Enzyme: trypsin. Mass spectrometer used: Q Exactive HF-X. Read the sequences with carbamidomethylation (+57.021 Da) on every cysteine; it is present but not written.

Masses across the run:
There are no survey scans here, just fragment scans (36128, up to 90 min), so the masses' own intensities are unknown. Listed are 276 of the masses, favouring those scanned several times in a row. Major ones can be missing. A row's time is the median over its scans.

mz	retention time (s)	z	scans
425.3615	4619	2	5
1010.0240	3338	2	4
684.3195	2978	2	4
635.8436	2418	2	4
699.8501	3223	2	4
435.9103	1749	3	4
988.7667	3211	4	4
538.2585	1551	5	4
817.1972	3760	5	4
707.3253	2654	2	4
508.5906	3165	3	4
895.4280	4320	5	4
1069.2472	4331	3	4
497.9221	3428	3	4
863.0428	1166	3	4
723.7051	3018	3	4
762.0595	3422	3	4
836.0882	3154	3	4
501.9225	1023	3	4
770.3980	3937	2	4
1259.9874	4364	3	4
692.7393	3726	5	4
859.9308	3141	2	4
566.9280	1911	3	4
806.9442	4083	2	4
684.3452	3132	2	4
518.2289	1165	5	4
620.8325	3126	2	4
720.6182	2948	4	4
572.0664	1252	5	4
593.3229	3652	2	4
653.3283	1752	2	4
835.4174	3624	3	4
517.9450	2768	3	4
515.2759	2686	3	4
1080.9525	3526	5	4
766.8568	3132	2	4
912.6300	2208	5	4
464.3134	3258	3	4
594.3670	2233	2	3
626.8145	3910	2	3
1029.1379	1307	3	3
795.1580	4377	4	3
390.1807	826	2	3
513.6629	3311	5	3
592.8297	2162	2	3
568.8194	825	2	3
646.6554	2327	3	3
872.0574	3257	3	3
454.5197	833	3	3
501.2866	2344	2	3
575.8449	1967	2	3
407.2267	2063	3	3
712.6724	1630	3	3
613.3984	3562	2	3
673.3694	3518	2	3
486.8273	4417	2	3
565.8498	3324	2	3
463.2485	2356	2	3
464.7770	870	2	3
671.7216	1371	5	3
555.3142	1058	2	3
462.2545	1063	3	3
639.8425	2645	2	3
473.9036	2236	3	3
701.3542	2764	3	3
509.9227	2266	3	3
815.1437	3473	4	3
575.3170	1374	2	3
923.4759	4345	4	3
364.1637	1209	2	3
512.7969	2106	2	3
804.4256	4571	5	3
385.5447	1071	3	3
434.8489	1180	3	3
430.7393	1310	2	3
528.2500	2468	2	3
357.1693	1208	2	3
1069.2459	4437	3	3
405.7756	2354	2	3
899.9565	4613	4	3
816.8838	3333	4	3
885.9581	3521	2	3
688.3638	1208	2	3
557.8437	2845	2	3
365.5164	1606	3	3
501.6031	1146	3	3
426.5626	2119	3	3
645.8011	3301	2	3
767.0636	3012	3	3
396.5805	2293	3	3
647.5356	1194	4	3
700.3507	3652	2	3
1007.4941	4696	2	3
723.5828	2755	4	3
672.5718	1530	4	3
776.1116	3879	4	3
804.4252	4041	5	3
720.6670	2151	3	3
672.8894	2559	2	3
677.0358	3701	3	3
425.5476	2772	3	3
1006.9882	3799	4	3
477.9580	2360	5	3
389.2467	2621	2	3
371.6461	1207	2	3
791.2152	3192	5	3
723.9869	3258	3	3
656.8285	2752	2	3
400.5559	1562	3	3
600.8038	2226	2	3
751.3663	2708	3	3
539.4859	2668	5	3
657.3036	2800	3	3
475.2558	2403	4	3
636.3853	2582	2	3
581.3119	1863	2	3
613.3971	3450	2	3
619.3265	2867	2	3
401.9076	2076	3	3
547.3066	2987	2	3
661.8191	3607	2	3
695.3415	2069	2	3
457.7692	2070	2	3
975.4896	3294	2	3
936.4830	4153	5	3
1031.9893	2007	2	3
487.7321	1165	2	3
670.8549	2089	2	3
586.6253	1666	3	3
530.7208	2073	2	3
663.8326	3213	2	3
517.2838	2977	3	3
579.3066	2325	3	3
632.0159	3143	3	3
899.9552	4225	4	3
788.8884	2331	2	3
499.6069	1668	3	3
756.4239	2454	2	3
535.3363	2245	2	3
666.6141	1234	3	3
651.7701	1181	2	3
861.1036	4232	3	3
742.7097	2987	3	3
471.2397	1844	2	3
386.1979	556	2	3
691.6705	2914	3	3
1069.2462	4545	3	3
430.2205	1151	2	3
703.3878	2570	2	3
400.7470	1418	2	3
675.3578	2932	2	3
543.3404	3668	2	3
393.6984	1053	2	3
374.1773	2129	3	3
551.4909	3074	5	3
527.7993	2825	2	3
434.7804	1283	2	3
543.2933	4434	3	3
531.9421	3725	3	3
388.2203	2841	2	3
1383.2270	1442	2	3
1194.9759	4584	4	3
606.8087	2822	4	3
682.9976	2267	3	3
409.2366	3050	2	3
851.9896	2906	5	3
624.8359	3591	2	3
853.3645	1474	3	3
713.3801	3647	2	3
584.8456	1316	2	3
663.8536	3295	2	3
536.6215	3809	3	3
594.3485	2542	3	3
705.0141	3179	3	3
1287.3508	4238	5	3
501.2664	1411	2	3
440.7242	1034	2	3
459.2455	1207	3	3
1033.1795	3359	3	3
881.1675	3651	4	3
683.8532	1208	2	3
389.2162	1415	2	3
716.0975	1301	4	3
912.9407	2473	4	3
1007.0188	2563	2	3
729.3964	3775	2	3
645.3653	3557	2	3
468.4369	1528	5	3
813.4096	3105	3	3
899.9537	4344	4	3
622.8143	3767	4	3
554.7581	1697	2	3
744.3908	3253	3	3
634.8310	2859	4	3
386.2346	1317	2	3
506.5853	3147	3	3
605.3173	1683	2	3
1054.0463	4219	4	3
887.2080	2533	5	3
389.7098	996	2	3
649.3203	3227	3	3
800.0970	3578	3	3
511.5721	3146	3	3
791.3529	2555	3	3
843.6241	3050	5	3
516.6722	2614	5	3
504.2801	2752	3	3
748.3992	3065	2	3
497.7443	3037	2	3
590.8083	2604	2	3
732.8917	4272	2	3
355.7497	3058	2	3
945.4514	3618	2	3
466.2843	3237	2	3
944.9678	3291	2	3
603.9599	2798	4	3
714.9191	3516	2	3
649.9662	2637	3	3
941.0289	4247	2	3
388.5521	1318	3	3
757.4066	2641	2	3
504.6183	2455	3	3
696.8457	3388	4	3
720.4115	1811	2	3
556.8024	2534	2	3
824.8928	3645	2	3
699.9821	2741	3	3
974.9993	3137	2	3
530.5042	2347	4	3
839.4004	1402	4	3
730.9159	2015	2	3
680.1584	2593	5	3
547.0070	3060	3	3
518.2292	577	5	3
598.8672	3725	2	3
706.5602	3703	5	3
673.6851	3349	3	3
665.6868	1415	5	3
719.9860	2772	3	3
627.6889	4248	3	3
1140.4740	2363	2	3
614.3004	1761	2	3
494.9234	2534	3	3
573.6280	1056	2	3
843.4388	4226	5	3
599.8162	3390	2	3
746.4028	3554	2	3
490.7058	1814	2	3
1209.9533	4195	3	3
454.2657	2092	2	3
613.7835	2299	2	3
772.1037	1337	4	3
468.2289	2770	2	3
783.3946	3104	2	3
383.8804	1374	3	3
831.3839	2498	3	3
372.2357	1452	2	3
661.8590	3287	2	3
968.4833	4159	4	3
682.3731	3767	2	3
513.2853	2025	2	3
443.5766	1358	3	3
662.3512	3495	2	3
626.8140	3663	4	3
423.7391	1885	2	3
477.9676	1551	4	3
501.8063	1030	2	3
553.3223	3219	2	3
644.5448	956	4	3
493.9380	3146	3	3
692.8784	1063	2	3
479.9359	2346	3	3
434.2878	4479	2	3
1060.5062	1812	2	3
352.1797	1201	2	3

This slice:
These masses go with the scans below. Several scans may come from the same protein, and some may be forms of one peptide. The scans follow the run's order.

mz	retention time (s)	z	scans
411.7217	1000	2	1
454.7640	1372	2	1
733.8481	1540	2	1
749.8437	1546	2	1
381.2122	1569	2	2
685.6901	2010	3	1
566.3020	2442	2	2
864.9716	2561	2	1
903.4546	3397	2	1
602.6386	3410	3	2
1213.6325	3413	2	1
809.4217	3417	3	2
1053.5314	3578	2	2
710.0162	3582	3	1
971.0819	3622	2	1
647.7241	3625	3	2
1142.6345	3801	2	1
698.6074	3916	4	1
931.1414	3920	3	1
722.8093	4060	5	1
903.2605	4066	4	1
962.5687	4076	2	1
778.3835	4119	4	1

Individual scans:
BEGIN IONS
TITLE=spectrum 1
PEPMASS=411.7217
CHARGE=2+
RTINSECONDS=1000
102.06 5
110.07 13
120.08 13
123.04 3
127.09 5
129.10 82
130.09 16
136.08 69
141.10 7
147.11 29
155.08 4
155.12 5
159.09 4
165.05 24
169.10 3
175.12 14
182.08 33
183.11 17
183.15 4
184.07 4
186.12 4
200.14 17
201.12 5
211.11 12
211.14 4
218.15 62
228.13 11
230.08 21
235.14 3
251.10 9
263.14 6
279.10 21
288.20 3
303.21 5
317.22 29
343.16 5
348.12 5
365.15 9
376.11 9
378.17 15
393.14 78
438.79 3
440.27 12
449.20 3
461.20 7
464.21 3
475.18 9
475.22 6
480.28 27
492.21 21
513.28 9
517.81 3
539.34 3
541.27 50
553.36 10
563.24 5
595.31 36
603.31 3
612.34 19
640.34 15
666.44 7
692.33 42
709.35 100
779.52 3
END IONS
Suggested sequence: INDYVAK
Probability correct: 99%
Competing matches: nothing close
Peak assignments: 147.11 [y1] | 218.15 [y2] | 317.22 [y3] | 480.28 [y4] | 595.31 [y5] | 709.35 [y6] | 228.13 [b2] | 343.16 [b3] | 129.10 [y1-H2O] | 130.09 [y1-NH3] | 201.12 [y2-NH3] | 692.33 [y6-NH3] | 211.11 [b2-NH3] | 200.14 [a2] | 230.08 [int(ND)] | 235.14 [int(YV-CO)] | 251.10 [int(DY-CO)] | 263.14 [int(YV)] | 279.10 [int(DY)] | 378.17 [int(DYV)] | 393.14 [int(NDY)] | 449.20 [int(DYVA)] | 492.21 [int(NDYV)] | 136.08 [imm(Y)]

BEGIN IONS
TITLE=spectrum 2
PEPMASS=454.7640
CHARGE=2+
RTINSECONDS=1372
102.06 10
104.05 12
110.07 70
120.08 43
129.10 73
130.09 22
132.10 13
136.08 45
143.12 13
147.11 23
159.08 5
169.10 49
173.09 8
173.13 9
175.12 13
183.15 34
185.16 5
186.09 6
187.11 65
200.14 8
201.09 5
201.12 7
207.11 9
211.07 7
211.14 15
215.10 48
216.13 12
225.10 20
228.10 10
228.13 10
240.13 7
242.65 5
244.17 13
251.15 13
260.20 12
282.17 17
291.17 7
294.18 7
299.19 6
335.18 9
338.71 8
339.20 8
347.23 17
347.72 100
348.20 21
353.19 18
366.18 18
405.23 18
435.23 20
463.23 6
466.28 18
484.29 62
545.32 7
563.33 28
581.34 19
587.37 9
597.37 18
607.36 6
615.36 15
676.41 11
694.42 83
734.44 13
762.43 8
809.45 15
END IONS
Suggested sequence: VDPLHSKL
Probability correct: 99%
Competing matches: nothing close
Peak assignments: 132.10 [y1] | 260.20 [y2] | 347.23 [y3] | 484.29 [y4] | 242.65 [y4(2+)] | 597.37 [y5] | 299.19 [y5(2+)] | 694.42 [y6] | 347.72 [y6(2+)] | 809.45 [y7] | 405.23 [y7(2+)] | 215.10 [b2] | 466.28 [y4-H2O] | 676.41 [y6-H2O] | 338.71 [y6-H2O(2+)] | 339.20 [y6-NH3(2+)] | 187.11 [a2] | 183.15 [int(PL-CO)] | 211.14 [int(PL)] | 216.13 [int(SK)] | 225.10 [int(HS)] | 251.15 [int(LH)] | 335.18 [int(HSK-H2O)] | 348.20 [int(PLH)] | 353.19 [int(HSK)] | 435.23 [int(PLHS)] | 463.23 [int(DPLH)] | 563.33 [int(PLHSK)] | 110.07 [imm(H)]

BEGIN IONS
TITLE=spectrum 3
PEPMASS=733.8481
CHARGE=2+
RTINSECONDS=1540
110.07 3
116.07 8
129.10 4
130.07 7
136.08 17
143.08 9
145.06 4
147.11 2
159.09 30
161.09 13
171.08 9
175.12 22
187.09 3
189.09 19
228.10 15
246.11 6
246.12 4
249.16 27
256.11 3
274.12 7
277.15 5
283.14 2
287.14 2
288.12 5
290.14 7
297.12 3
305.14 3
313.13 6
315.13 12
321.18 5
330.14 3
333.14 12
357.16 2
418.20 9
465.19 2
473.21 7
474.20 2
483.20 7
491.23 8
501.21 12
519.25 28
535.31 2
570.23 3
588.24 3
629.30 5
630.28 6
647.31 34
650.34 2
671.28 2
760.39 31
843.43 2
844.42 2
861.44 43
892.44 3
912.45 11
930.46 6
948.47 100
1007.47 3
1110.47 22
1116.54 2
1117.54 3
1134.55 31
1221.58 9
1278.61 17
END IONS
Suggested sequence: STGSWSTLQTQDR
Probability correct: 99%
Competing matches: nothing close
Peak assignments: 175.12 [y1] | 290.14 [y2] | 418.20 [y3] | 519.25 [y4] | 647.31 [y5] | 760.39 [y6] | 861.44 [y7] | 948.47 [y8] | 1134.55 [y9] | 1221.58 [y10] | 1278.61 [y11] | 189.09 [b2] | 246.11 [b3] | 333.14 [b4] | 629.30 [y5-H2O] | 630.28 [y5-NH3] | 843.43 [y7-H2O] | 844.42 [y7-NH3] | 930.46 [y8-H2O] | 1116.54 [y9-H2O] | 1117.54 [y9-NH3] | 171.08 [b2-H2O] | 228.10 [b3-H2O] | 315.13 [b4-H2O] | 501.21 [b5-H2O] | 588.24 [b6-H2O] | 161.09 [a2] | 305.14 [a4] | 145.06 [int(GS)] | 246.12 [int(SW-CO)] | 256.11 [int(SW-H2O)] | 274.12 [int(SW)] | 159.09 [imm(W)]

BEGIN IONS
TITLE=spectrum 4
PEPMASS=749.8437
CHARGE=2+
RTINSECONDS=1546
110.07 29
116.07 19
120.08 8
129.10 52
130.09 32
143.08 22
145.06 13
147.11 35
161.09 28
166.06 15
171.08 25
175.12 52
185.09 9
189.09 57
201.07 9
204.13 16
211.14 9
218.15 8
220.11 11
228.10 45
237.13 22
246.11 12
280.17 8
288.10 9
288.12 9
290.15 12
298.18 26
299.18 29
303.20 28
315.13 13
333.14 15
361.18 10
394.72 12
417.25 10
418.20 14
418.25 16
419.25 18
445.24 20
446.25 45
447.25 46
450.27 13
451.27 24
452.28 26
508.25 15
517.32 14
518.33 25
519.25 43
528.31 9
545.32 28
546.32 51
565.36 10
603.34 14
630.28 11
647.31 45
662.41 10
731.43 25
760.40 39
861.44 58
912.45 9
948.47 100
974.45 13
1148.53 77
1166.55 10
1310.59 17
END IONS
Against scan 3, the neutral mass is about 31.99 Da heavier. Shared peaks include scan 3's y1, y2, y3, y4, y5, y6, y7 and y8. Moved by the same mass: that scan's y9 to 1166.55, y11 to 1310.59.
Suggested sequence: STGSW(diox)STLQTQDR
Probability correct: 90%
Competing matches: nothing close
Peak assignments: 175.12 [y1] | 290.15 [y2] | 418.20 [y3] | 519.25 [y4] | 647.31 [y5] | 760.40 [y6] | 861.44 [y7] | 948.47 [y8] | 1166.55 [y9] | 1310.59 [y11] | 189.09 [b2] | 246.11 [b3] | 333.14 [b4] | 630.28 [y5-NH3] | 1148.53 [y9-H2O] | 171.08 [b2-H2O] | 228.10 [b3-H2O] | 315.13 [b4-H2O] | 161.09 [a2] | 145.06 [int(GS)]

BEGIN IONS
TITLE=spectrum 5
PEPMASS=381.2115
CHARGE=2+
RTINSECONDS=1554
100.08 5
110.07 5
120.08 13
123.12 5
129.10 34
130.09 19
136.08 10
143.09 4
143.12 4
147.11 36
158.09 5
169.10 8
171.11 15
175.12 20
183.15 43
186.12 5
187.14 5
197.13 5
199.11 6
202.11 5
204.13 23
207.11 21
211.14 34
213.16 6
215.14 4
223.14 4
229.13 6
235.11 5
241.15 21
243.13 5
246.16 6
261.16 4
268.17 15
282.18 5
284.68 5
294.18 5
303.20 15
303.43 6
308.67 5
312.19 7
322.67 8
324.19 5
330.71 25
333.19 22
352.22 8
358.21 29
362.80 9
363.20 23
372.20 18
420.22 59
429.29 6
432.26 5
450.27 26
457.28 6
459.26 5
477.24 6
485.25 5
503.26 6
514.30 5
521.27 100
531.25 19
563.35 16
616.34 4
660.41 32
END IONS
Suggested sequence: (ac)-VVTSSAR
Probability correct: 99%
Competing matches: nothing close
Peak assignments: 175.12 [y1] | 246.16 [y2] | 333.19 [y3] | 420.22 [y4] | 521.27 [y5] | 241.15 [b2] | 158.09 [y1-NH3] | 229.13 [y2-NH3] | 503.26 [y5-H2O] | 223.14 [b2-H2O] | 324.19 [b3-H2O] | 213.16 [a2] | 372.20 [precursor-H2O(2+)]
Likely co-fragmented peptide: TPLGVFK, 2+, precursor 381.23. Ions: 147.11 [y1] | 199.11 [b2] | 294.18 [y2] | 312.19 [b3] | 450.27 [y4] | 563.35 [y5] | 660.41 [y6]

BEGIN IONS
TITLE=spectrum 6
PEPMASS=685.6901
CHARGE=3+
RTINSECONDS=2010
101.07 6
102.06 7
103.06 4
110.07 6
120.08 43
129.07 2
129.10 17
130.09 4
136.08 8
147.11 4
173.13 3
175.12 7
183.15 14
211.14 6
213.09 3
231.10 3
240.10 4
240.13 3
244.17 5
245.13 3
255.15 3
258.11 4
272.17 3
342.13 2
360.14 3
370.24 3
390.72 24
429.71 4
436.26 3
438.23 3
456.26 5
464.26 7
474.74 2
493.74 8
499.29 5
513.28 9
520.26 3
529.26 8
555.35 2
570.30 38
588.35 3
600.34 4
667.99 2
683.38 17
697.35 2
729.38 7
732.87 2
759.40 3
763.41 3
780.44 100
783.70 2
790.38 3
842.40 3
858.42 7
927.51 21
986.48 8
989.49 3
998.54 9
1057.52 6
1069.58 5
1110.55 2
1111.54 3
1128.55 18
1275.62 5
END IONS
Suggested sequence: KQLETEEQAAFPLGGPSPR
Probability correct: 99%
Competing matches: nothing close
Peak assignments: 175.12 [y1] | 272.17 [y2] | 456.26 [y4] | 513.28 [y5] | 570.30 [y6] | 683.38 [y7] | 780.44 [y8] | 390.72 [y8(2+)] | 927.51 [y9] | 464.26 [y9(2+)] | 998.54 [y10] | 1069.58 [y11] | 370.24 [b3] | 499.29 [b4] | 600.34 [b5] | 729.38 [b6] | 858.42 [b7] | 429.71 [b7(2+)] | 986.48 [b8] | 493.74 [b8(2+)] | 1057.52 [b9] | 529.26 [b9(2+)] | 1128.55 [b10] | 1275.62 [b11] | 255.15 [y2-NH3] | 763.41 [y8-NH3] | 240.13 [b2-NH3] | 120.08 [b2-H2O(2+)] | 520.26 [b9-H2O(2+)] | 1110.55 [b10-H2O] | 1111.54 [b10-NH3] | 183.15 [int(PL-CO)] | 211.14 [int(PL)] | 213.09 [int(ET-H2O)] | 231.10 [int(ET)] | 240.10 [int(EQ-H2O)] | 245.13 [int(FP)] | 258.11 [int(EQ)] | 342.13 [int(ETE-H2O)] | 360.14 [int(ETE)] | 101.07 [imm(Q)] | 102.06 [imm(E)]

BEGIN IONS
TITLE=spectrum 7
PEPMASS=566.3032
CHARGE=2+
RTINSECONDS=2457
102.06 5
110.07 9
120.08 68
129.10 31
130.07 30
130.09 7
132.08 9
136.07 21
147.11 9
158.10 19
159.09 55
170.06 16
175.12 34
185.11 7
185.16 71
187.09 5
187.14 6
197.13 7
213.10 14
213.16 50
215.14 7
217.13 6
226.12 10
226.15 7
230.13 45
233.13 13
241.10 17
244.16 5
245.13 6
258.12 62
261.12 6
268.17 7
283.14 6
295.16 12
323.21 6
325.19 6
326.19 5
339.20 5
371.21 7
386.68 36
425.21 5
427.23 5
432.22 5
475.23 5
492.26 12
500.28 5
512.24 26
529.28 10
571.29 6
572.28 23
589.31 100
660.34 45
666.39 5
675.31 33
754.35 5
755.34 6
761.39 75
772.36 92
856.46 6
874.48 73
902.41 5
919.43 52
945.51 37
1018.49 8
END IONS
Suggested sequence: WALTAPPGYR
Probability correct: 99%
Competing matches: nothing close
Peak assignments: 175.12 [y1] | 492.26 [y4] | 589.31 [y5] | 295.16 [y5(2+)] | 660.34 [y6] | 761.39 [y7] | 874.48 [y8] | 945.51 [y9] | 258.12 [b2] | 371.21 [b3] | 475.23 [y4-NH3] | 572.28 [y5-NH3] | 856.46 [y8-H2O] | 230.13 [a2] | 187.14 [int(LT-CO)] | 197.13 [int(LT-H2O)] | 215.14 [int(LT)] | 136.07 [imm(Y)] | 159.09 [imm(W)]
Likely co-fragmented peptide: IVFPYSYSR, 2+, precursor 566.30. Ions: 213.16 [b2] | 425.21 [y3] | 512.24 [y4] | 675.31 [y5] | 772.36 [y6] | 919.43 [y7] | 1018.49 [y8]

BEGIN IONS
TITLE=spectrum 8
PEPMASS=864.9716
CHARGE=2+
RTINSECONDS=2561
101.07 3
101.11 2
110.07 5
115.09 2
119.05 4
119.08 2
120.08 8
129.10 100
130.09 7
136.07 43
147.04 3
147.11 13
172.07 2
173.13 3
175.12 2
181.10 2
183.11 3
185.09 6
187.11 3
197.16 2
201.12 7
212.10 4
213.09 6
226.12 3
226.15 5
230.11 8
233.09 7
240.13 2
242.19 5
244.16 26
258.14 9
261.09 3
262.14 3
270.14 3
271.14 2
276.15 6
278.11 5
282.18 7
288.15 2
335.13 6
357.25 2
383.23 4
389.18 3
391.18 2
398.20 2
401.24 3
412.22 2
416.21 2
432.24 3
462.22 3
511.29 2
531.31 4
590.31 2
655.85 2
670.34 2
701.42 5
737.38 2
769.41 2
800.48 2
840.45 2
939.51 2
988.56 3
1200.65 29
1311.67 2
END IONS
Suggested sequence: ISVTQPDSTVGIVAVDK
Probability correct: 99%
Competing matches: nothing close
Peak assignments: 147.11 [y1] | 262.14 [y2] | 432.24 [y4] | 531.31 [y5] | 701.42 [y7] | 800.48 [y8] | 988.56 [y10] | 1200.65 [y12] | 201.12 [b2] | 401.24 [b4] | 129.10 [y1-H2O] | 130.09 [y1-NH3] | 1311.67 [y13-NH3] | 655.85 [y13-H2O(2+)] | 183.11 [b2-H2O] | 282.18 [b3-H2O] | 383.23 [b4-H2O] | 511.29 [b5-H2O] | 173.13 [a2] | 240.13 [int(TVG-H2O)] | 258.14 [int(TVG)] | 270.14 [int(SVT-H2O)] | 288.15 [int(SVT)] | 416.21 [int(SVTQ)] | 101.07 [imm(Q)] | 101.11 [imm(K)]

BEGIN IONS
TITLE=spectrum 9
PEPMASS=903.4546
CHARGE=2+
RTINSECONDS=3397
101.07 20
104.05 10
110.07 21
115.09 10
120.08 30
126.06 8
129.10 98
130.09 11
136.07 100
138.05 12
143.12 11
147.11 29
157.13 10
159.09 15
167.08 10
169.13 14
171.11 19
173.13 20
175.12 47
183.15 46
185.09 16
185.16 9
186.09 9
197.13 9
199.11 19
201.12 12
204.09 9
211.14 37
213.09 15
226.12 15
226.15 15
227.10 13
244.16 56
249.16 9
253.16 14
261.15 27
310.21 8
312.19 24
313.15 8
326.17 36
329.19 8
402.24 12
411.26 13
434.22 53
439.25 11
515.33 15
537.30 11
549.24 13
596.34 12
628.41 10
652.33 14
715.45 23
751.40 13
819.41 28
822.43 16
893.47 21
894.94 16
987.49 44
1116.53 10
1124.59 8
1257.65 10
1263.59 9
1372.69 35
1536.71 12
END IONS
Suggested sequence: LRSWFEPLVEDMQR
Probability correct: 99%
Competing matches: nothing close
Peak assignments: 175.12 [y1] | 434.22 [y3] | 549.24 [y4] | 987.49 [y8] | 1116.53 [y9] | 1263.59 [y10] | 1536.71 [y12] | 819.41 [b6] | 1257.65 [b10] | 1372.69 [b11] | 253.16 [b2-NH3] | 894.94 [precursor-NH3(2+)] | 310.21 [int(PLV)] | 439.25 [int(EPLV)] | 101.07 [imm(Q)] | 104.05 [imm(M)] | 120.08 [imm(F)] | 159.09 [imm(W)]

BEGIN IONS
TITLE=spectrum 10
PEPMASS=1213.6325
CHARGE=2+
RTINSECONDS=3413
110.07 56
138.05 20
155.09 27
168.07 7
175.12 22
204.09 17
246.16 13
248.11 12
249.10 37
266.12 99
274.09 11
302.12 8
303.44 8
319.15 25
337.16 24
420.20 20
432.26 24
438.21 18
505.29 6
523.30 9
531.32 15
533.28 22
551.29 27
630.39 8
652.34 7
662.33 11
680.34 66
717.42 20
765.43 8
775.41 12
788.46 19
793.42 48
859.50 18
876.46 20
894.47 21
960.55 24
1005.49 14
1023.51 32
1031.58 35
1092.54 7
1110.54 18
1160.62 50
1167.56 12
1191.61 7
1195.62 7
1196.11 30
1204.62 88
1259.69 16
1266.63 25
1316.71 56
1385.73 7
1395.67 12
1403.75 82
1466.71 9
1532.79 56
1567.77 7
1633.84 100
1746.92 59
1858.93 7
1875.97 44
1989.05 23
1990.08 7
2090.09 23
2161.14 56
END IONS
Suggested sequence: HQATLELTESGVEATAASVVSVAR
Probability correct: 99%
Competing matches: nothing close
Peak assignments: 175.12 [y1] | 246.16 [y2] | 432.26 [y4] | 531.32 [y5] | 630.39 [y6] | 717.42 [y7] | 788.46 [y8] | 859.50 [y9] | 960.55 [y10] | 1031.58 [y11] | 1160.62 [y12] | 1259.69 [y13] | 1316.71 [y14] | 1403.75 [y15] | 1532.79 [y16] | 1633.84 [y17] | 1746.92 [y18] | 1875.97 [y19] | 1989.05 [y20] | 2090.09 [y21] | 2161.14 [y22] | 266.12 [b2] | 337.16 [b3] | 438.21 [b4] | 551.29 [b5] | 680.34 [b6] | 793.42 [b7] | 894.47 [b8] | 1023.51 [b9] | 1110.54 [b10] | 1167.56 [b11] | 1266.63 [b12] | 1395.67 [b13] | 1466.71 [b14] | 1567.77 [b15] | 1385.73 [y15-H2O] | 1858.93 [y19-NH3] | 248.11 [b2-H2O] | 249.10 [b2-NH3] | 319.15 [b3-H2O] | 420.20 [b4-H2O] | 533.28 [b5-H2O] | 662.33 [b6-H2O] | 775.41 [b7-H2O] | 876.46 [b8-H2O] | 1005.49 [b9-H2O] | 1092.54 [b10-H2O] | 523.30 [a5] | 652.34 [a6] | 765.43 [a7] | 1204.62 [precursor-H2O(2+)] | 110.07 [imm(H)]

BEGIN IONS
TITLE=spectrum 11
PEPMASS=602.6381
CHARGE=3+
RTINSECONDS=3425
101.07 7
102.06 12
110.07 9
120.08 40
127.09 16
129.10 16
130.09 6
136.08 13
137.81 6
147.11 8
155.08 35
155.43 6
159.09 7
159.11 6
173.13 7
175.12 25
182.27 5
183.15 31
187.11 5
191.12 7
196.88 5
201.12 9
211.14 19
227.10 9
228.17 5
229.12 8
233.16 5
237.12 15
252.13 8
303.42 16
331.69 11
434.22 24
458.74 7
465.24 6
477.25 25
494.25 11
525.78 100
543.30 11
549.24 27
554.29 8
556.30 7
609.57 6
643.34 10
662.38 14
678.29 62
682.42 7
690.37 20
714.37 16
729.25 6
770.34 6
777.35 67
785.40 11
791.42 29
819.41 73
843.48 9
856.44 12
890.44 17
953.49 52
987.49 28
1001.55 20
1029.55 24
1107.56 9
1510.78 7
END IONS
Same neutral mass as scan 9, in a different charge state and at about the same time. Recurring here: scan 9's b6, y1, y3, y4 and y8.
Suggested sequence: LRSWFEPLVEDMQR
Probability correct: 99%
Competing matches: nothing close
Peak assignments: 175.12 [y1] | 434.22 [y3] | 549.24 [y4] | 678.29 [y5] | 777.35 [y6] | 890.44 [y7] | 987.49 [y8] | 494.25 [y8(2+)] | 543.30 [b4] | 690.37 [b5] | 819.41 [b6] | 458.74 [b7(2+)] | 1029.55 [b8] | 127.09 [b2-NH3(2+)] | 556.30 [b9-NH3(2+)] | 662.38 [a5] | 791.42 [a6] | 1001.55 [a8] | 183.15 [int(PL-CO)] | 201.12 [int(VE-CO)] | 211.14 [int(PL)] | 227.10 [int(EP)] | 229.12 [int(VE)] | 101.07 [imm(Q)] | 102.06 [imm(E)] | 120.08 [imm(F)] | 159.09 [imm(W)]

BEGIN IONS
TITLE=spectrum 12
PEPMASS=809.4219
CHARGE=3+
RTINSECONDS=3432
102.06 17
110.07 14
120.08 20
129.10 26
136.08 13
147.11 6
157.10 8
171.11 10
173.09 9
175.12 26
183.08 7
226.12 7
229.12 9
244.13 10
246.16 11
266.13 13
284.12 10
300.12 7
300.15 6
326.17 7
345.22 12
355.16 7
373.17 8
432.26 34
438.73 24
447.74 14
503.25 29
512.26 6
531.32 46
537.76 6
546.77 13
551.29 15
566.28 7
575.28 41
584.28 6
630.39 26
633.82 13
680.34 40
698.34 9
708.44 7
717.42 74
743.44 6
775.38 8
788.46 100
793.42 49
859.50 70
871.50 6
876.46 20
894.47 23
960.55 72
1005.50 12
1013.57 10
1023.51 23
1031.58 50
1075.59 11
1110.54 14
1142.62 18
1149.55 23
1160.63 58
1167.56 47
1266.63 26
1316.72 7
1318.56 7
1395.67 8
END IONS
The same neutral mass as scan 10, at another charge and at about the same time. The peaks in common include that scan's y6, y7, y8, y9, y10, y11, y12 and y14.
Suggested sequence: HQATLELTESGVEATAASVVSVAR
Probability correct: 99%
Competing matches: nothing close
Peak assignments: 175.12 [y1] | 246.16 [y2] | 345.22 [y3] | 432.26 [y4] | 531.32 [y5] | 630.39 [y6] | 717.42 [y7] | 788.46 [y8] | 859.50 [y9] | 960.55 [y10] | 1031.58 [y11] | 1160.63 [y12] | 1316.72 [y14] | 266.13 [b2] | 551.29 [b5] | 680.34 [b6] | 793.42 [b7] | 894.47 [b8] | 447.74 [b8(2+)] | 1023.51 [b9] | 512.26 [b9(2+)] | 1110.54 [b10] | 1167.56 [b11] | 584.28 [b11(2+)] | 1266.63 [b12] | 633.82 [b12(2+)] | 1395.67 [b13] | 698.34 [b13(2+)] | 1013.57 [y11-H2O] | 1142.62 [y12-H2O] | 876.46 [b8-H2O] | 438.73 [b8-H2O(2+)] | 1005.50 [b9-H2O] | 503.25 [b9-H2O(2+)] | 546.77 [b10-H2O(2+)] | 1149.55 [b11-H2O] | 575.28 [b11-H2O(2+)] | 775.38 [b15-H2O(2+)] | 129.10 [int(GV-CO)] | 157.10 [int(GV)] | 171.11 [int(VA)] | 173.09 [int(AT)] | 226.12 [int(SGV-H2O)] | 229.12 [int(VE)] | 244.13 [int(SGV)] | 300.15 [int(VEA)] | 373.17 [int(ESGV)] | 102.06 [imm(E)] | 110.07 [imm(H)]

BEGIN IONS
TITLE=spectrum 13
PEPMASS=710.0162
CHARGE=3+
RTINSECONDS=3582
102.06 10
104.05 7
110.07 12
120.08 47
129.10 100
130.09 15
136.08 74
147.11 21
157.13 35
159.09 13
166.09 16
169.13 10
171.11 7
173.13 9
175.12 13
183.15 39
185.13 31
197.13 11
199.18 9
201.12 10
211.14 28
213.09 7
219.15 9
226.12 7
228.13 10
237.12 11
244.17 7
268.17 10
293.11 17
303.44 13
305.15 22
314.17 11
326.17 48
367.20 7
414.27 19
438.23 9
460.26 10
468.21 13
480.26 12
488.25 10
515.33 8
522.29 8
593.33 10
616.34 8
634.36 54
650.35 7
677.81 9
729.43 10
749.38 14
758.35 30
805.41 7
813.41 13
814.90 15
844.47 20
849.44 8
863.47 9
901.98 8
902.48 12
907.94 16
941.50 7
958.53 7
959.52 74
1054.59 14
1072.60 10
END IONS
Suggested sequence: ALEWLGGIDTGGSTGYNPGLK plus a sodium ion in place of a proton (+21.982 Da), site not determined
Probability correct: 40%
Competing matches: nothing close
Peak assignments: 147.11 [y1] | 414.27 [y4] | 849.44 [y8] | 758.35 [y16(2+)] | 814.90 [y17(2+)] | 907.94 [y18(2+)] | 185.13 [b2] | 314.17 [b3] | 129.10 [y1-H2O] | 130.09 [y1-NH3] | 488.25 [y10-H2O(2+)] | 157.13 [a2] | 228.13 [int(LGG)] | 268.17 [int(PGL)] | 102.06 [imm(E)] | 136.08 [imm(Y)] | 159.09 [imm(W)]

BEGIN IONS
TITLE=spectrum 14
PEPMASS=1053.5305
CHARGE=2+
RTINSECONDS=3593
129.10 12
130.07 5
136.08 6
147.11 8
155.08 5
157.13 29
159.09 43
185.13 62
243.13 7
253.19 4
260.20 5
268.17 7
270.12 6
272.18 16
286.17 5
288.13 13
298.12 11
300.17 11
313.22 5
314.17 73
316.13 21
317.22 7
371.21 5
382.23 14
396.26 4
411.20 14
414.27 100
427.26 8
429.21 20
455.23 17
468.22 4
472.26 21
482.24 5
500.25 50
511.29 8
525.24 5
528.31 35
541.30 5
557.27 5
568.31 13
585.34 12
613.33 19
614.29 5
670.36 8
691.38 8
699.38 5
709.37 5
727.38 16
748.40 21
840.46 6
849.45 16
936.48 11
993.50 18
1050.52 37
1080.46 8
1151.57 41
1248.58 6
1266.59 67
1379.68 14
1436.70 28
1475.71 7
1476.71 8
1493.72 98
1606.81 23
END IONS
Suggested sequence: ALEWLGGIDTGGSTGYNPGLK
Probability correct: 99%
Competing matches: nothing close
Peak assignments: 147.11 [y1] | 260.20 [y2] | 317.22 [y3] | 414.27 [y4] | 528.31 [y5] | 691.38 [y6] | 748.40 [y7] | 849.45 [y8] | 936.48 [y9] | 993.50 [y10] | 1050.52 [y11] | 1151.57 [y12] | 1266.59 [y13] | 1379.68 [y14] | 1436.70 [y15] | 1493.72 [y16] | 1606.81 [y17] | 185.13 [b2] | 314.17 [b3] | 500.25 [b4] | 613.33 [b5] | 670.36 [b6] | 727.38 [b7] | 840.46 [b8] | 129.10 [y1-H2O] | 396.26 [y4-H2O] | 511.29 [y5-NH3] | 1248.58 [y13-H2O] | 1475.71 [y16-H2O] | 482.24 [b4-H2O] | 709.37 [b7-H2O] | 157.13 [a2] | 286.17 [a3] | 472.26 [a4] | 585.34 [a5] | 699.38 [a7] | 155.08 [int(PG)] | 243.13 [int(LE)] | 268.17 [int(PGL)] | 272.18 [int(WL-CO)] | 288.13 [int(EW-CO)] | 298.12 [int(EW-H2O)] | 300.17 [int(WL)] | 316.13 [int(EW)] | 411.20 [int(LEW-H2O)] | 429.21 [int(LEW)] | 136.08 [imm(Y)] | 159.09 [imm(W)] | 1476.71 [y16-H2O+i]

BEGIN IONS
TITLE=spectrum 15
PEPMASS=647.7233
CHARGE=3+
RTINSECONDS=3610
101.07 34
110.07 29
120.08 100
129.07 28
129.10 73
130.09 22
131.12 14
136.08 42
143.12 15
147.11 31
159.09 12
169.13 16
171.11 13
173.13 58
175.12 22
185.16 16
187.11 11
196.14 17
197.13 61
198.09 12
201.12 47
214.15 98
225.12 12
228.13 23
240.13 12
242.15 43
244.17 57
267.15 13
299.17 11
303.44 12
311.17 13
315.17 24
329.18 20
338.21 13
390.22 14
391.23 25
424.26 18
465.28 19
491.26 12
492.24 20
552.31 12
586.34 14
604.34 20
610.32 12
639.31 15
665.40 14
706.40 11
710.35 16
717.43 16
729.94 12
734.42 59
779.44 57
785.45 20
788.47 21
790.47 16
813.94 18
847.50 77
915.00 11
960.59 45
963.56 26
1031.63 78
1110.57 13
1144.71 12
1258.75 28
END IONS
Suggested sequence: QILQSINIAILSQKFPK
Probability correct: 99%
Competing matches: nothing close
Peak assignments: 147.11 [y1] | 244.17 [y2] | 391.23 [y3] | 734.42 [y6] | 847.50 [y7] | 424.26 [y7(2+)] | 960.59 [y8] | 1031.63 [y9] | 1144.71 [y10] | 1258.75 [y11] | 729.94 [y13(2+)] | 242.15 [b2] | 129.10 [y1-H2O] | 130.09 [y1-NH3] | 785.45 [y14-NH3(2+)] | 225.12 [b2-NH3] | 338.21 [b3-NH3] | 465.28 [b4-H2O] | 552.31 [b5-H2O] | 665.40 [b6-H2O] | 779.44 [b7-H2O] | 963.56 [b9-H2O] | 101.07 [a1] | 214.15 [a2] | 173.13 [int(SI-CO)] | 201.12 [int(SI)] | 228.13 [int(IN)] | 299.17 [int(NIA)] | 311.17 [int(LQS-H2O)] | 315.17 [int(SIN)] | 329.18 [int(LQS)] | 491.26 [int(SQKF)] | 120.08 [imm(F)]

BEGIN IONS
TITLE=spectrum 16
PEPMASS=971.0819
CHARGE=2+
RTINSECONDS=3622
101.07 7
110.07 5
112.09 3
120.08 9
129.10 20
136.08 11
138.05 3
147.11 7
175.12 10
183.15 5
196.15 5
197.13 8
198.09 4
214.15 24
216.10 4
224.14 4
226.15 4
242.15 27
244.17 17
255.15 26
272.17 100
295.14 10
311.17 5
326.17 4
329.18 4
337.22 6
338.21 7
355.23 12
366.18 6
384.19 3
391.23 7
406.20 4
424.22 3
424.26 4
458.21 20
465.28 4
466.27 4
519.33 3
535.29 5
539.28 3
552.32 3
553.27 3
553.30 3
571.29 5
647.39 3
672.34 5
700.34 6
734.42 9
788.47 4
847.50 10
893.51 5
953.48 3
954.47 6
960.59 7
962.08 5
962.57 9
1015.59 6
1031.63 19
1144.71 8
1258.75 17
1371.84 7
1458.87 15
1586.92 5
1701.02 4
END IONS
Same neutral mass as scan 15, in a different charge state and at about the same time. Recurring here: that scan's y2, y3, y6, y7, y8, y9, y10 and y11.
Suggested sequence: QILQSINIAILSQKFPK
Probability correct: 99%
Competing matches: nothing close
Peak assignments: 147.11 [y1] | 244.17 [y2] | 391.23 [y3] | 519.33 [y4] | 647.39 [y5] | 734.42 [y6] | 847.50 [y7] | 960.59 [y8] | 1031.63 [y9] | 1144.71 [y10] | 1258.75 [y11] | 1371.84 [y12] | 1458.87 [y13] | 1586.92 [y14] | 242.15 [b2] | 355.23 [b3] | 129.10 [y1-H2O] | 226.15 [y2-H2O] | 224.14 [b2-H2O] | 337.22 [b3-H2O] | 338.21 [b3-NH3] | 465.28 [b4-H2O] | 466.27 [b4-NH3] | 552.32 [b5-H2O] | 893.51 [b8-NH3] | 101.07 [a1] | 214.15 [a2] | 962.08 [precursor-H2O(2+)] | 962.57 [precursor-NH3(2+)] | 198.09 [int(QS-H2O)] | 216.10 [int(QS)] | 311.17 [int(LQS-H2O)] | 329.18 [int(LQS)] | 120.08 [imm(F)]

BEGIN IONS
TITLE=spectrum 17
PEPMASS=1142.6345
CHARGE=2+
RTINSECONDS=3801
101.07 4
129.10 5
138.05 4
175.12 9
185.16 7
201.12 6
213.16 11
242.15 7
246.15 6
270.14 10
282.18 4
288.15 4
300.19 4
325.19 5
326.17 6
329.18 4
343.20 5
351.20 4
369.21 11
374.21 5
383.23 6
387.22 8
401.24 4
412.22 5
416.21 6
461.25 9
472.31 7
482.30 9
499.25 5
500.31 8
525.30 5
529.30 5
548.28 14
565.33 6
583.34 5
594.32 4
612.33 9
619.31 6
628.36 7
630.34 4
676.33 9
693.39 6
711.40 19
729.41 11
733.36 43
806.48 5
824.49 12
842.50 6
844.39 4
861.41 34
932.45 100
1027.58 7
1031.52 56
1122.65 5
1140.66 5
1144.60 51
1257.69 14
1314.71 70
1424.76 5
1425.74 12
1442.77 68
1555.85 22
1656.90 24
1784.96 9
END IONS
Suggested sequence: VLSSLQTIQGLLVAQGGASSQAR
Probability correct: 99%
Competing matches: nothing close
Peak assignments: 175.12 [y1] | 246.15 [y2] | 374.21 [y3] | 461.25 [y4] | 548.28 [y5] | 619.31 [y6] | 676.33 [y7] | 733.36 [y8] | 861.41 [y9] | 932.45 [y10] | 1031.52 [y11] | 1144.60 [y12] | 1257.69 [y13] | 1314.71 [y14] | 1442.77 [y15] | 1555.85 [y16] | 1656.90 [y17] | 1784.96 [y18] | 213.16 [b2] | 300.19 [b3] | 387.22 [b4] | 500.31 [b5] | 628.36 [b6] | 729.41 [b7] | 842.50 [b8] | 1027.58 [b10] | 1140.66 [b11] | 844.39 [y9-NH3] | 1424.76 [y15-H2O] | 1425.74 [y15-NH3] | 282.18 [b3-H2O] | 369.21 [b4-H2O] | 482.30 [b5-H2O] | 711.40 [b7-H2O] | 824.49 [b8-H2O] | 1122.65 [b11-H2O] | 185.16 [a2] | 472.31 [a5] | 201.12 [int(LS)] | 242.15 [int(LQ)] | 270.14 [int(LSS-H2O)] | 288.15 [int(LSS)] | 325.19 [int(LQT-H2O)] | 329.18 [int(SLQ)] | 343.20 [int(LQT)] | 401.24 [int(LSSL)] | 416.21 [int(SSLQ)] | 101.07 [imm(Q)]

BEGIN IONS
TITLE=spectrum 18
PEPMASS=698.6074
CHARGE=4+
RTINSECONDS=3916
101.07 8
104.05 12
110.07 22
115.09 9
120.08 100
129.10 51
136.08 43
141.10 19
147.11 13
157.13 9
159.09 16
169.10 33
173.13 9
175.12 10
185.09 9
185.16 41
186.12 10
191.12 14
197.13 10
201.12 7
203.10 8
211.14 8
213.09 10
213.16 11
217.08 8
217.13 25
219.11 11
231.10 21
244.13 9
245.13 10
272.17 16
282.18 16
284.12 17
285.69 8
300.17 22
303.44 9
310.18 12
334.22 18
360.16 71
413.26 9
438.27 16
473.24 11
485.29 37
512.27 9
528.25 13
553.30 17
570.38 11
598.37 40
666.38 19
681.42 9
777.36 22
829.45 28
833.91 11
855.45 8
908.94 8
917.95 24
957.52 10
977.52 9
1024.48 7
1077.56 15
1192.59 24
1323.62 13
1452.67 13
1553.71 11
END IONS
Suggested sequence: GKWLIPFDPALTEMDTFYLDKYK
Probability correct: 99%
Competing matches: nothing close
Peak assignments: 147.11 [y1] | 310.18 [y2] | 438.27 [y3] | 553.30 [y4] | 666.38 [y5] | 829.45 [y6] | 1077.56 [y8] | 1192.59 [y9] | 1323.62 [y10] | 1452.67 [y11] | 1553.71 [y12] | 777.36 [y12(2+)] | 833.91 [y13(2+)] | 917.95 [y15(2+)] | 186.12 [b2] | 485.29 [b4] | 598.37 [b5] | 957.52 [b8] | 129.10 [y1-H2O] | 908.94 [y15-H2O(2+)] | 169.10 [b2-NH3] | 570.38 [a5] | 185.09 [int(DP-CO)] | 203.10 [int(TE-CO)] | 211.14 [int(IP)] | 213.09 [int(DP)] | 217.08 [int(DT)] | 217.13 [int(PF-CO)] | 231.10 [int(TE)] | 244.13 [int(DK)] | 245.13 [int(PF)] | 272.17 [int(WL-CO)] | 282.18 [int(PAL)] | 284.12 [int(DPA)] | 300.17 [int(WL)] | 360.16 [int(PFD)] | 413.26 [int(WLI)] | 473.24 [int(IPFD)] | 512.27 [int(PALTE)] | 528.25 [int(PFDPA)] | 104.05 [imm(M)] | 120.08 [imm(F)] | 136.08 [imm(Y)] | 159.09 [imm(W)]

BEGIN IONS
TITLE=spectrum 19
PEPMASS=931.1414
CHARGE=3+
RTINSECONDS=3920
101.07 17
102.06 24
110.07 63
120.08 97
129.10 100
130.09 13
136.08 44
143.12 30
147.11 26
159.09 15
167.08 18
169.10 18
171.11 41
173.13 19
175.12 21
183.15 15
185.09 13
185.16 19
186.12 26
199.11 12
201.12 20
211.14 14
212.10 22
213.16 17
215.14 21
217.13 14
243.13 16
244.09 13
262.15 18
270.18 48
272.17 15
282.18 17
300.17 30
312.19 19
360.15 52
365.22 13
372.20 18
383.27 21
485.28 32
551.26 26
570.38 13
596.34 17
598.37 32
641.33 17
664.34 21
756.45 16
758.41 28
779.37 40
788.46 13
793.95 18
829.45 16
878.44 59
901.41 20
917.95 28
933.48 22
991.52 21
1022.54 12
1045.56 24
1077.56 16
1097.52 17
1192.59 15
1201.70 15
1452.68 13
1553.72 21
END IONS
Same neutral mass as scan 18, at another charge and at about the same time. Shared peaks include that scan's b5, y1, y6, y8, y9, y11, y12 and y15(2+).
Suggested sequence: GKWLIPFDPALTEMDTFYLDKYK
Probability correct: 99%
Competing matches: nothing close
Peak assignments: 147.11 [y1] | 829.45 [y6] | 1077.56 [y8] | 1192.59 [y9] | 1452.68 [y11] | 1553.72 [y12] | 917.95 [y15(2+)] | 1097.52 [y18(2+)] | 186.12 [b2] | 372.20 [b3] | 485.28 [b4] | 598.37 [b5] | 129.10 [y1-H2O] | 130.09 [y1-NH3] | 169.10 [b2-NH3] | 570.38 [a5] | 282.18 [int(PAL)] | 360.15 [int(PFD)] | 641.33 [int(PFDPAL)] | 102.06 [imm(E)] | 120.08 [imm(F)] | 136.08 [imm(Y)] | 159.09 [imm(W)]

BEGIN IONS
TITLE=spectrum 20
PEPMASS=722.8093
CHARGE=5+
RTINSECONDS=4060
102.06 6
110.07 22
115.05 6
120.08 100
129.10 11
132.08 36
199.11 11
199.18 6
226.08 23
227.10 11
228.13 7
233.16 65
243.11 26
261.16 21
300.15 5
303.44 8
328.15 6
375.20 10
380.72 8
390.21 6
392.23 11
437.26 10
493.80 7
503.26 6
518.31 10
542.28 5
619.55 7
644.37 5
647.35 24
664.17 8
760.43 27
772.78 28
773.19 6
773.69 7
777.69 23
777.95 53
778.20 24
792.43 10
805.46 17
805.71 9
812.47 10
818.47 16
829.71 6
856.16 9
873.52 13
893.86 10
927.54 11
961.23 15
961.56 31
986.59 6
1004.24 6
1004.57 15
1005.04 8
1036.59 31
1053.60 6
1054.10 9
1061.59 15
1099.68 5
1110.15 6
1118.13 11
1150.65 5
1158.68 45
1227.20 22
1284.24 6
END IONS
Suggested sequence: FLNQPETTLLHPIIQFDRSFLLLILEKNTR
Probability correct: 99%
Competing matches: nothing close
Peak assignments: 390.21 [y3] | 518.31 [y4] | 647.35 [y5] | 760.43 [y6] | 380.72 [y6(2+)] | 873.52 [y7] | 437.26 [y7(2+)] | 986.59 [y8] | 493.80 [y8(2+)] | 1099.68 [y9] | 1053.60 [y17(2+)] | 1110.15 [y18(2+)] | 1158.68 [y19(2+)] | 772.78 [y19(3+)] | 1227.20 [y20(2+)] | 818.47 [y20(3+)] | 856.16 [y21(3+)] | 893.86 [y22(3+)] | 927.54 [y23(3+)] | 961.23 [y24(3+)] | 1004.24 [y25(3+)] | 1036.59 [y26(3+)] | 261.16 [b2] | 375.20 [b3] | 503.26 [b4] | 233.16 [a2] | 199.11 [int(PE-CO)] | 227.10 [int(PE)] | 228.13 [int(LN)] | 243.11 [int(NQ)] | 328.15 [int(PET)] | 542.28 [int(PETTL)] | 102.06 [imm(E)] | 110.07 [imm(H)] | 120.08 [imm(F)] | 961.56 [y24(3+)+i] | 1004.57 [y25(3+)+i] | 1054.10 [y17(2+)+i]

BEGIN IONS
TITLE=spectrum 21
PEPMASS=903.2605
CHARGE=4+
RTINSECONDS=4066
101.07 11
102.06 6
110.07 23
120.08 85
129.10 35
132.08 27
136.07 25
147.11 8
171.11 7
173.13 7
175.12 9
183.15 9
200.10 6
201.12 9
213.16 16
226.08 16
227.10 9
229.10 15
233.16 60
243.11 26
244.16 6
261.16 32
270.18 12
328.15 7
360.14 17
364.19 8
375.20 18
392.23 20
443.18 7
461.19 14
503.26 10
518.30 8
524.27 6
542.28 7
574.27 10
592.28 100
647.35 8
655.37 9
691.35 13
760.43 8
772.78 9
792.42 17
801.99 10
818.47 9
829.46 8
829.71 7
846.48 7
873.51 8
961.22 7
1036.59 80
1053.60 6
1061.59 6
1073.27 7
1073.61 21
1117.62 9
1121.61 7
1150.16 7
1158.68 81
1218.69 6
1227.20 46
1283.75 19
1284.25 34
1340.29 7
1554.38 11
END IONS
The same neutral mass as scan 20, in a different charge state and at about the same time. Recurring here: that scan's y7, y17(2+), y19(2+), y19(3+), y20(2+), y20(3+), y24(3+) and y26(3+).
Suggested sequence: FLNQPETTLLHPIIQFDRSFLLLILEKNTR
Probability correct: 99%
Competing matches: nothing close
Peak assignments: 175.12 [y1] | 518.30 [y4] | 647.35 [y5] | 760.43 [y6] | 873.51 [y7] | 801.99 [y13(2+)] | 1053.60 [y17(2+)] | 1158.68 [y19(2+)] | 772.78 [y19(3+)] | 1227.20 [y20(2+)] | 818.47 [y20(3+)] | 1283.75 [y21(2+)] | 1340.29 [y22(2+)] | 961.22 [y24(3+)] | 1554.38 [y26(2+)] | 1036.59 [y26(3+)] | 261.16 [b2] | 375.20 [b3] | 503.26 [b4] | 1150.16 [y19-NH3(2+)] | 1218.69 [y20-NH3(2+)] | 233.16 [a2] | 227.10 [int(PE)] | 243.11 [int(NQ)] | 328.15 [int(PET)] | 542.28 [int(PETTL)] | 655.37 [int(PETTLL)] | 101.07 [imm(Q)] | 102.06 [imm(E)] | 110.07 [imm(H)] | 120.08 [imm(F)] | 1284.25 [y21(2+)+i]

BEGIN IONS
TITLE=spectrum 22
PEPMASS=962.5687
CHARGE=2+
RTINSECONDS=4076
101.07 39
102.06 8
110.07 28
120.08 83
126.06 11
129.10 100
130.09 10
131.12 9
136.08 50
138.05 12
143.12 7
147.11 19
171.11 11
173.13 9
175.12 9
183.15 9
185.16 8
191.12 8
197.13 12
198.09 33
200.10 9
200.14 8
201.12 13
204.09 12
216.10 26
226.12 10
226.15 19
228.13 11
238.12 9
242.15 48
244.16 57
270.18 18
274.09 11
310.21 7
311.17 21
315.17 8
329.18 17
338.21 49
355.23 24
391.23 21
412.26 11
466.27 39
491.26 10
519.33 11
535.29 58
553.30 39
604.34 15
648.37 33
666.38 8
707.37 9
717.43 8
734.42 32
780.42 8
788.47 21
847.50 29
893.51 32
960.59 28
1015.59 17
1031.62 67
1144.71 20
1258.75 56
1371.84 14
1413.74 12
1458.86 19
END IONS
Compared with scan 15, this peptide measures about 17.03 Da lighter. The peaks in common include scan 15's y2, y3, y6, y7, y8, y9, y10 and y11.
Suggested sequence: (pyro)-QILQSINIAILSQKFPK
Probability correct: 99%
Competing matches: nothing close
Peak assignments: 147.11 [y1] | 244.16 [y2] | 391.23 [y3] | 519.33 [y4] | 734.42 [y6] | 847.50 [y7] | 960.59 [y8] | 1031.62 [y9] | 1144.71 [y10] | 1258.75 [y11] | 1371.84 [y12] | 1458.86 [y13] | 338.21 [b3] | 466.27 [b4] | 553.30 [b5] | 666.38 [b6] | 780.42 [b7] | 893.51 [b8] | 129.10 [y1-H2O] | 130.09 [y1-NH3] | 226.15 [y2-H2O] | 535.29 [b5-H2O] | 648.37 [b6-H2O] | 197.13 [a2] | 310.21 [a3] | 173.13 [int(SI-CO)] | 198.09 [int(QS-H2O)] | 200.14 [int(IN-CO)] | 201.12 [int(SI)] | 216.10 [int(QS)] | 228.13 [int(IN)] | 242.15 [int(LQ)] | 311.17 [int(LQS-H2O)] | 315.17 [int(SIN)] | 329.18 [int(LQS)] | 355.23 [int(ILQ)] | 412.26 [int(INIA)] | 491.26 [int(SQKF)] | 101.07 [imm(Q)] | 120.08 [imm(F)]

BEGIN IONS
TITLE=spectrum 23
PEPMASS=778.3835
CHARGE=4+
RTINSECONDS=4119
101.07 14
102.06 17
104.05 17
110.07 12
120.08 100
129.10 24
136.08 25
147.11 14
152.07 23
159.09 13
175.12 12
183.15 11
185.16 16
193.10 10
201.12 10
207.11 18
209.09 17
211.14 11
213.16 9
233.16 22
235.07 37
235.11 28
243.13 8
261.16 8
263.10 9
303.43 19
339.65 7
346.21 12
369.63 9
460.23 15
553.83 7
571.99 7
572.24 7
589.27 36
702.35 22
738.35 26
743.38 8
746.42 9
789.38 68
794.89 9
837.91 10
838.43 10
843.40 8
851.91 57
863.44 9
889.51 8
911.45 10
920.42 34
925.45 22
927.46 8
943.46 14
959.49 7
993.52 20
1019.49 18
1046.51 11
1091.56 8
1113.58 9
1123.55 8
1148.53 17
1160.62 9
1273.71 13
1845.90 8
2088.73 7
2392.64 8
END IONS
Suggested sequence: FPLYNLGFGHDVDLNFLEVMSLENNGR
Probability correct: 90%
Competing matches: nothing close
Peak assignments: 175.12 [y1] | 460.23 [y4] | 589.27 [y5] | 702.35 [y6] | 789.38 [y7] | 920.42 [y8] | 1019.49 [y9] | 1148.53 [y10] | 738.35 [b13(2+)] | 794.89 [b14(2+)] | 851.91 [b15(2+)] | 925.45 [b16(2+)] | 1046.51 [b18(2+)] | 572.24 [y5-NH3] | 843.40 [b15-NH3(2+)] | 183.15 [int(PL-CO)] | 201.12 [int(SL)] | 211.14 [int(PL)] | 233.16 [int(FL-CO)] | 243.13 [int(LE)] | 261.16 [int(FL)] | 102.06 [imm(E)] | 104.05 [imm(M)] | 110.07 [imm(H)] | 120.08 [imm(F)] | 136.08 [imm(Y)]

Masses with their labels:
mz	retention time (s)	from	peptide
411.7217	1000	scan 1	INDYVAK
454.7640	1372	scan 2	VDPLHSKL
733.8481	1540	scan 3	STGSWSTLQTQDR
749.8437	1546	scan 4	STGSW(diox)STLQTQDR
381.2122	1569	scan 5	(ac)-VVTSSAR
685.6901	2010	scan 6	KQLETEEQAAFPLGGPSPR
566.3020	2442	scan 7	WALTAPPGYR
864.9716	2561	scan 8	ISVTQPDSTVGIVAVDK
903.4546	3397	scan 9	LRSWFEPLVEDMQR
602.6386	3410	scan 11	LRSWFEPLVEDMQR
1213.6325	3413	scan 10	HQATLELTESGVEATAASVVSVAR
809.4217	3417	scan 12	HQATLELTESGVEATAASVVSVAR
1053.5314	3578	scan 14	ALEWLGGIDTGGSTGYNPGLK
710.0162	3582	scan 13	ALEWLGGIDTGGSTGYNPGLK plus a sodium ion in place of a proton (+21.982 Da), site not determined (only a guess)
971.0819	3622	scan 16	QILQSINIAILSQKFPK
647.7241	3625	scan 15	QILQSINIAILSQKFPK
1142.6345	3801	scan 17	VLSSLQTIQGLLVAQGGASSQAR
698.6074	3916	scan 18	GKWLIPFDPALTEMDTFYLDKYK
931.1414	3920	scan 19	GKWLIPFDPALTEMDTFYLDKYK
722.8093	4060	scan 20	FLNQPETTLLHPIIQFDRSFLLLILEKNTR
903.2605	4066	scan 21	FLNQPETTLLHPIIQFDRSFLLLILEKNTR
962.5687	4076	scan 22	(pyro)-QILQSINIAILSQKFPK
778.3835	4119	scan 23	FPLYNLGFGHDVDLNFLEVMSLENNGR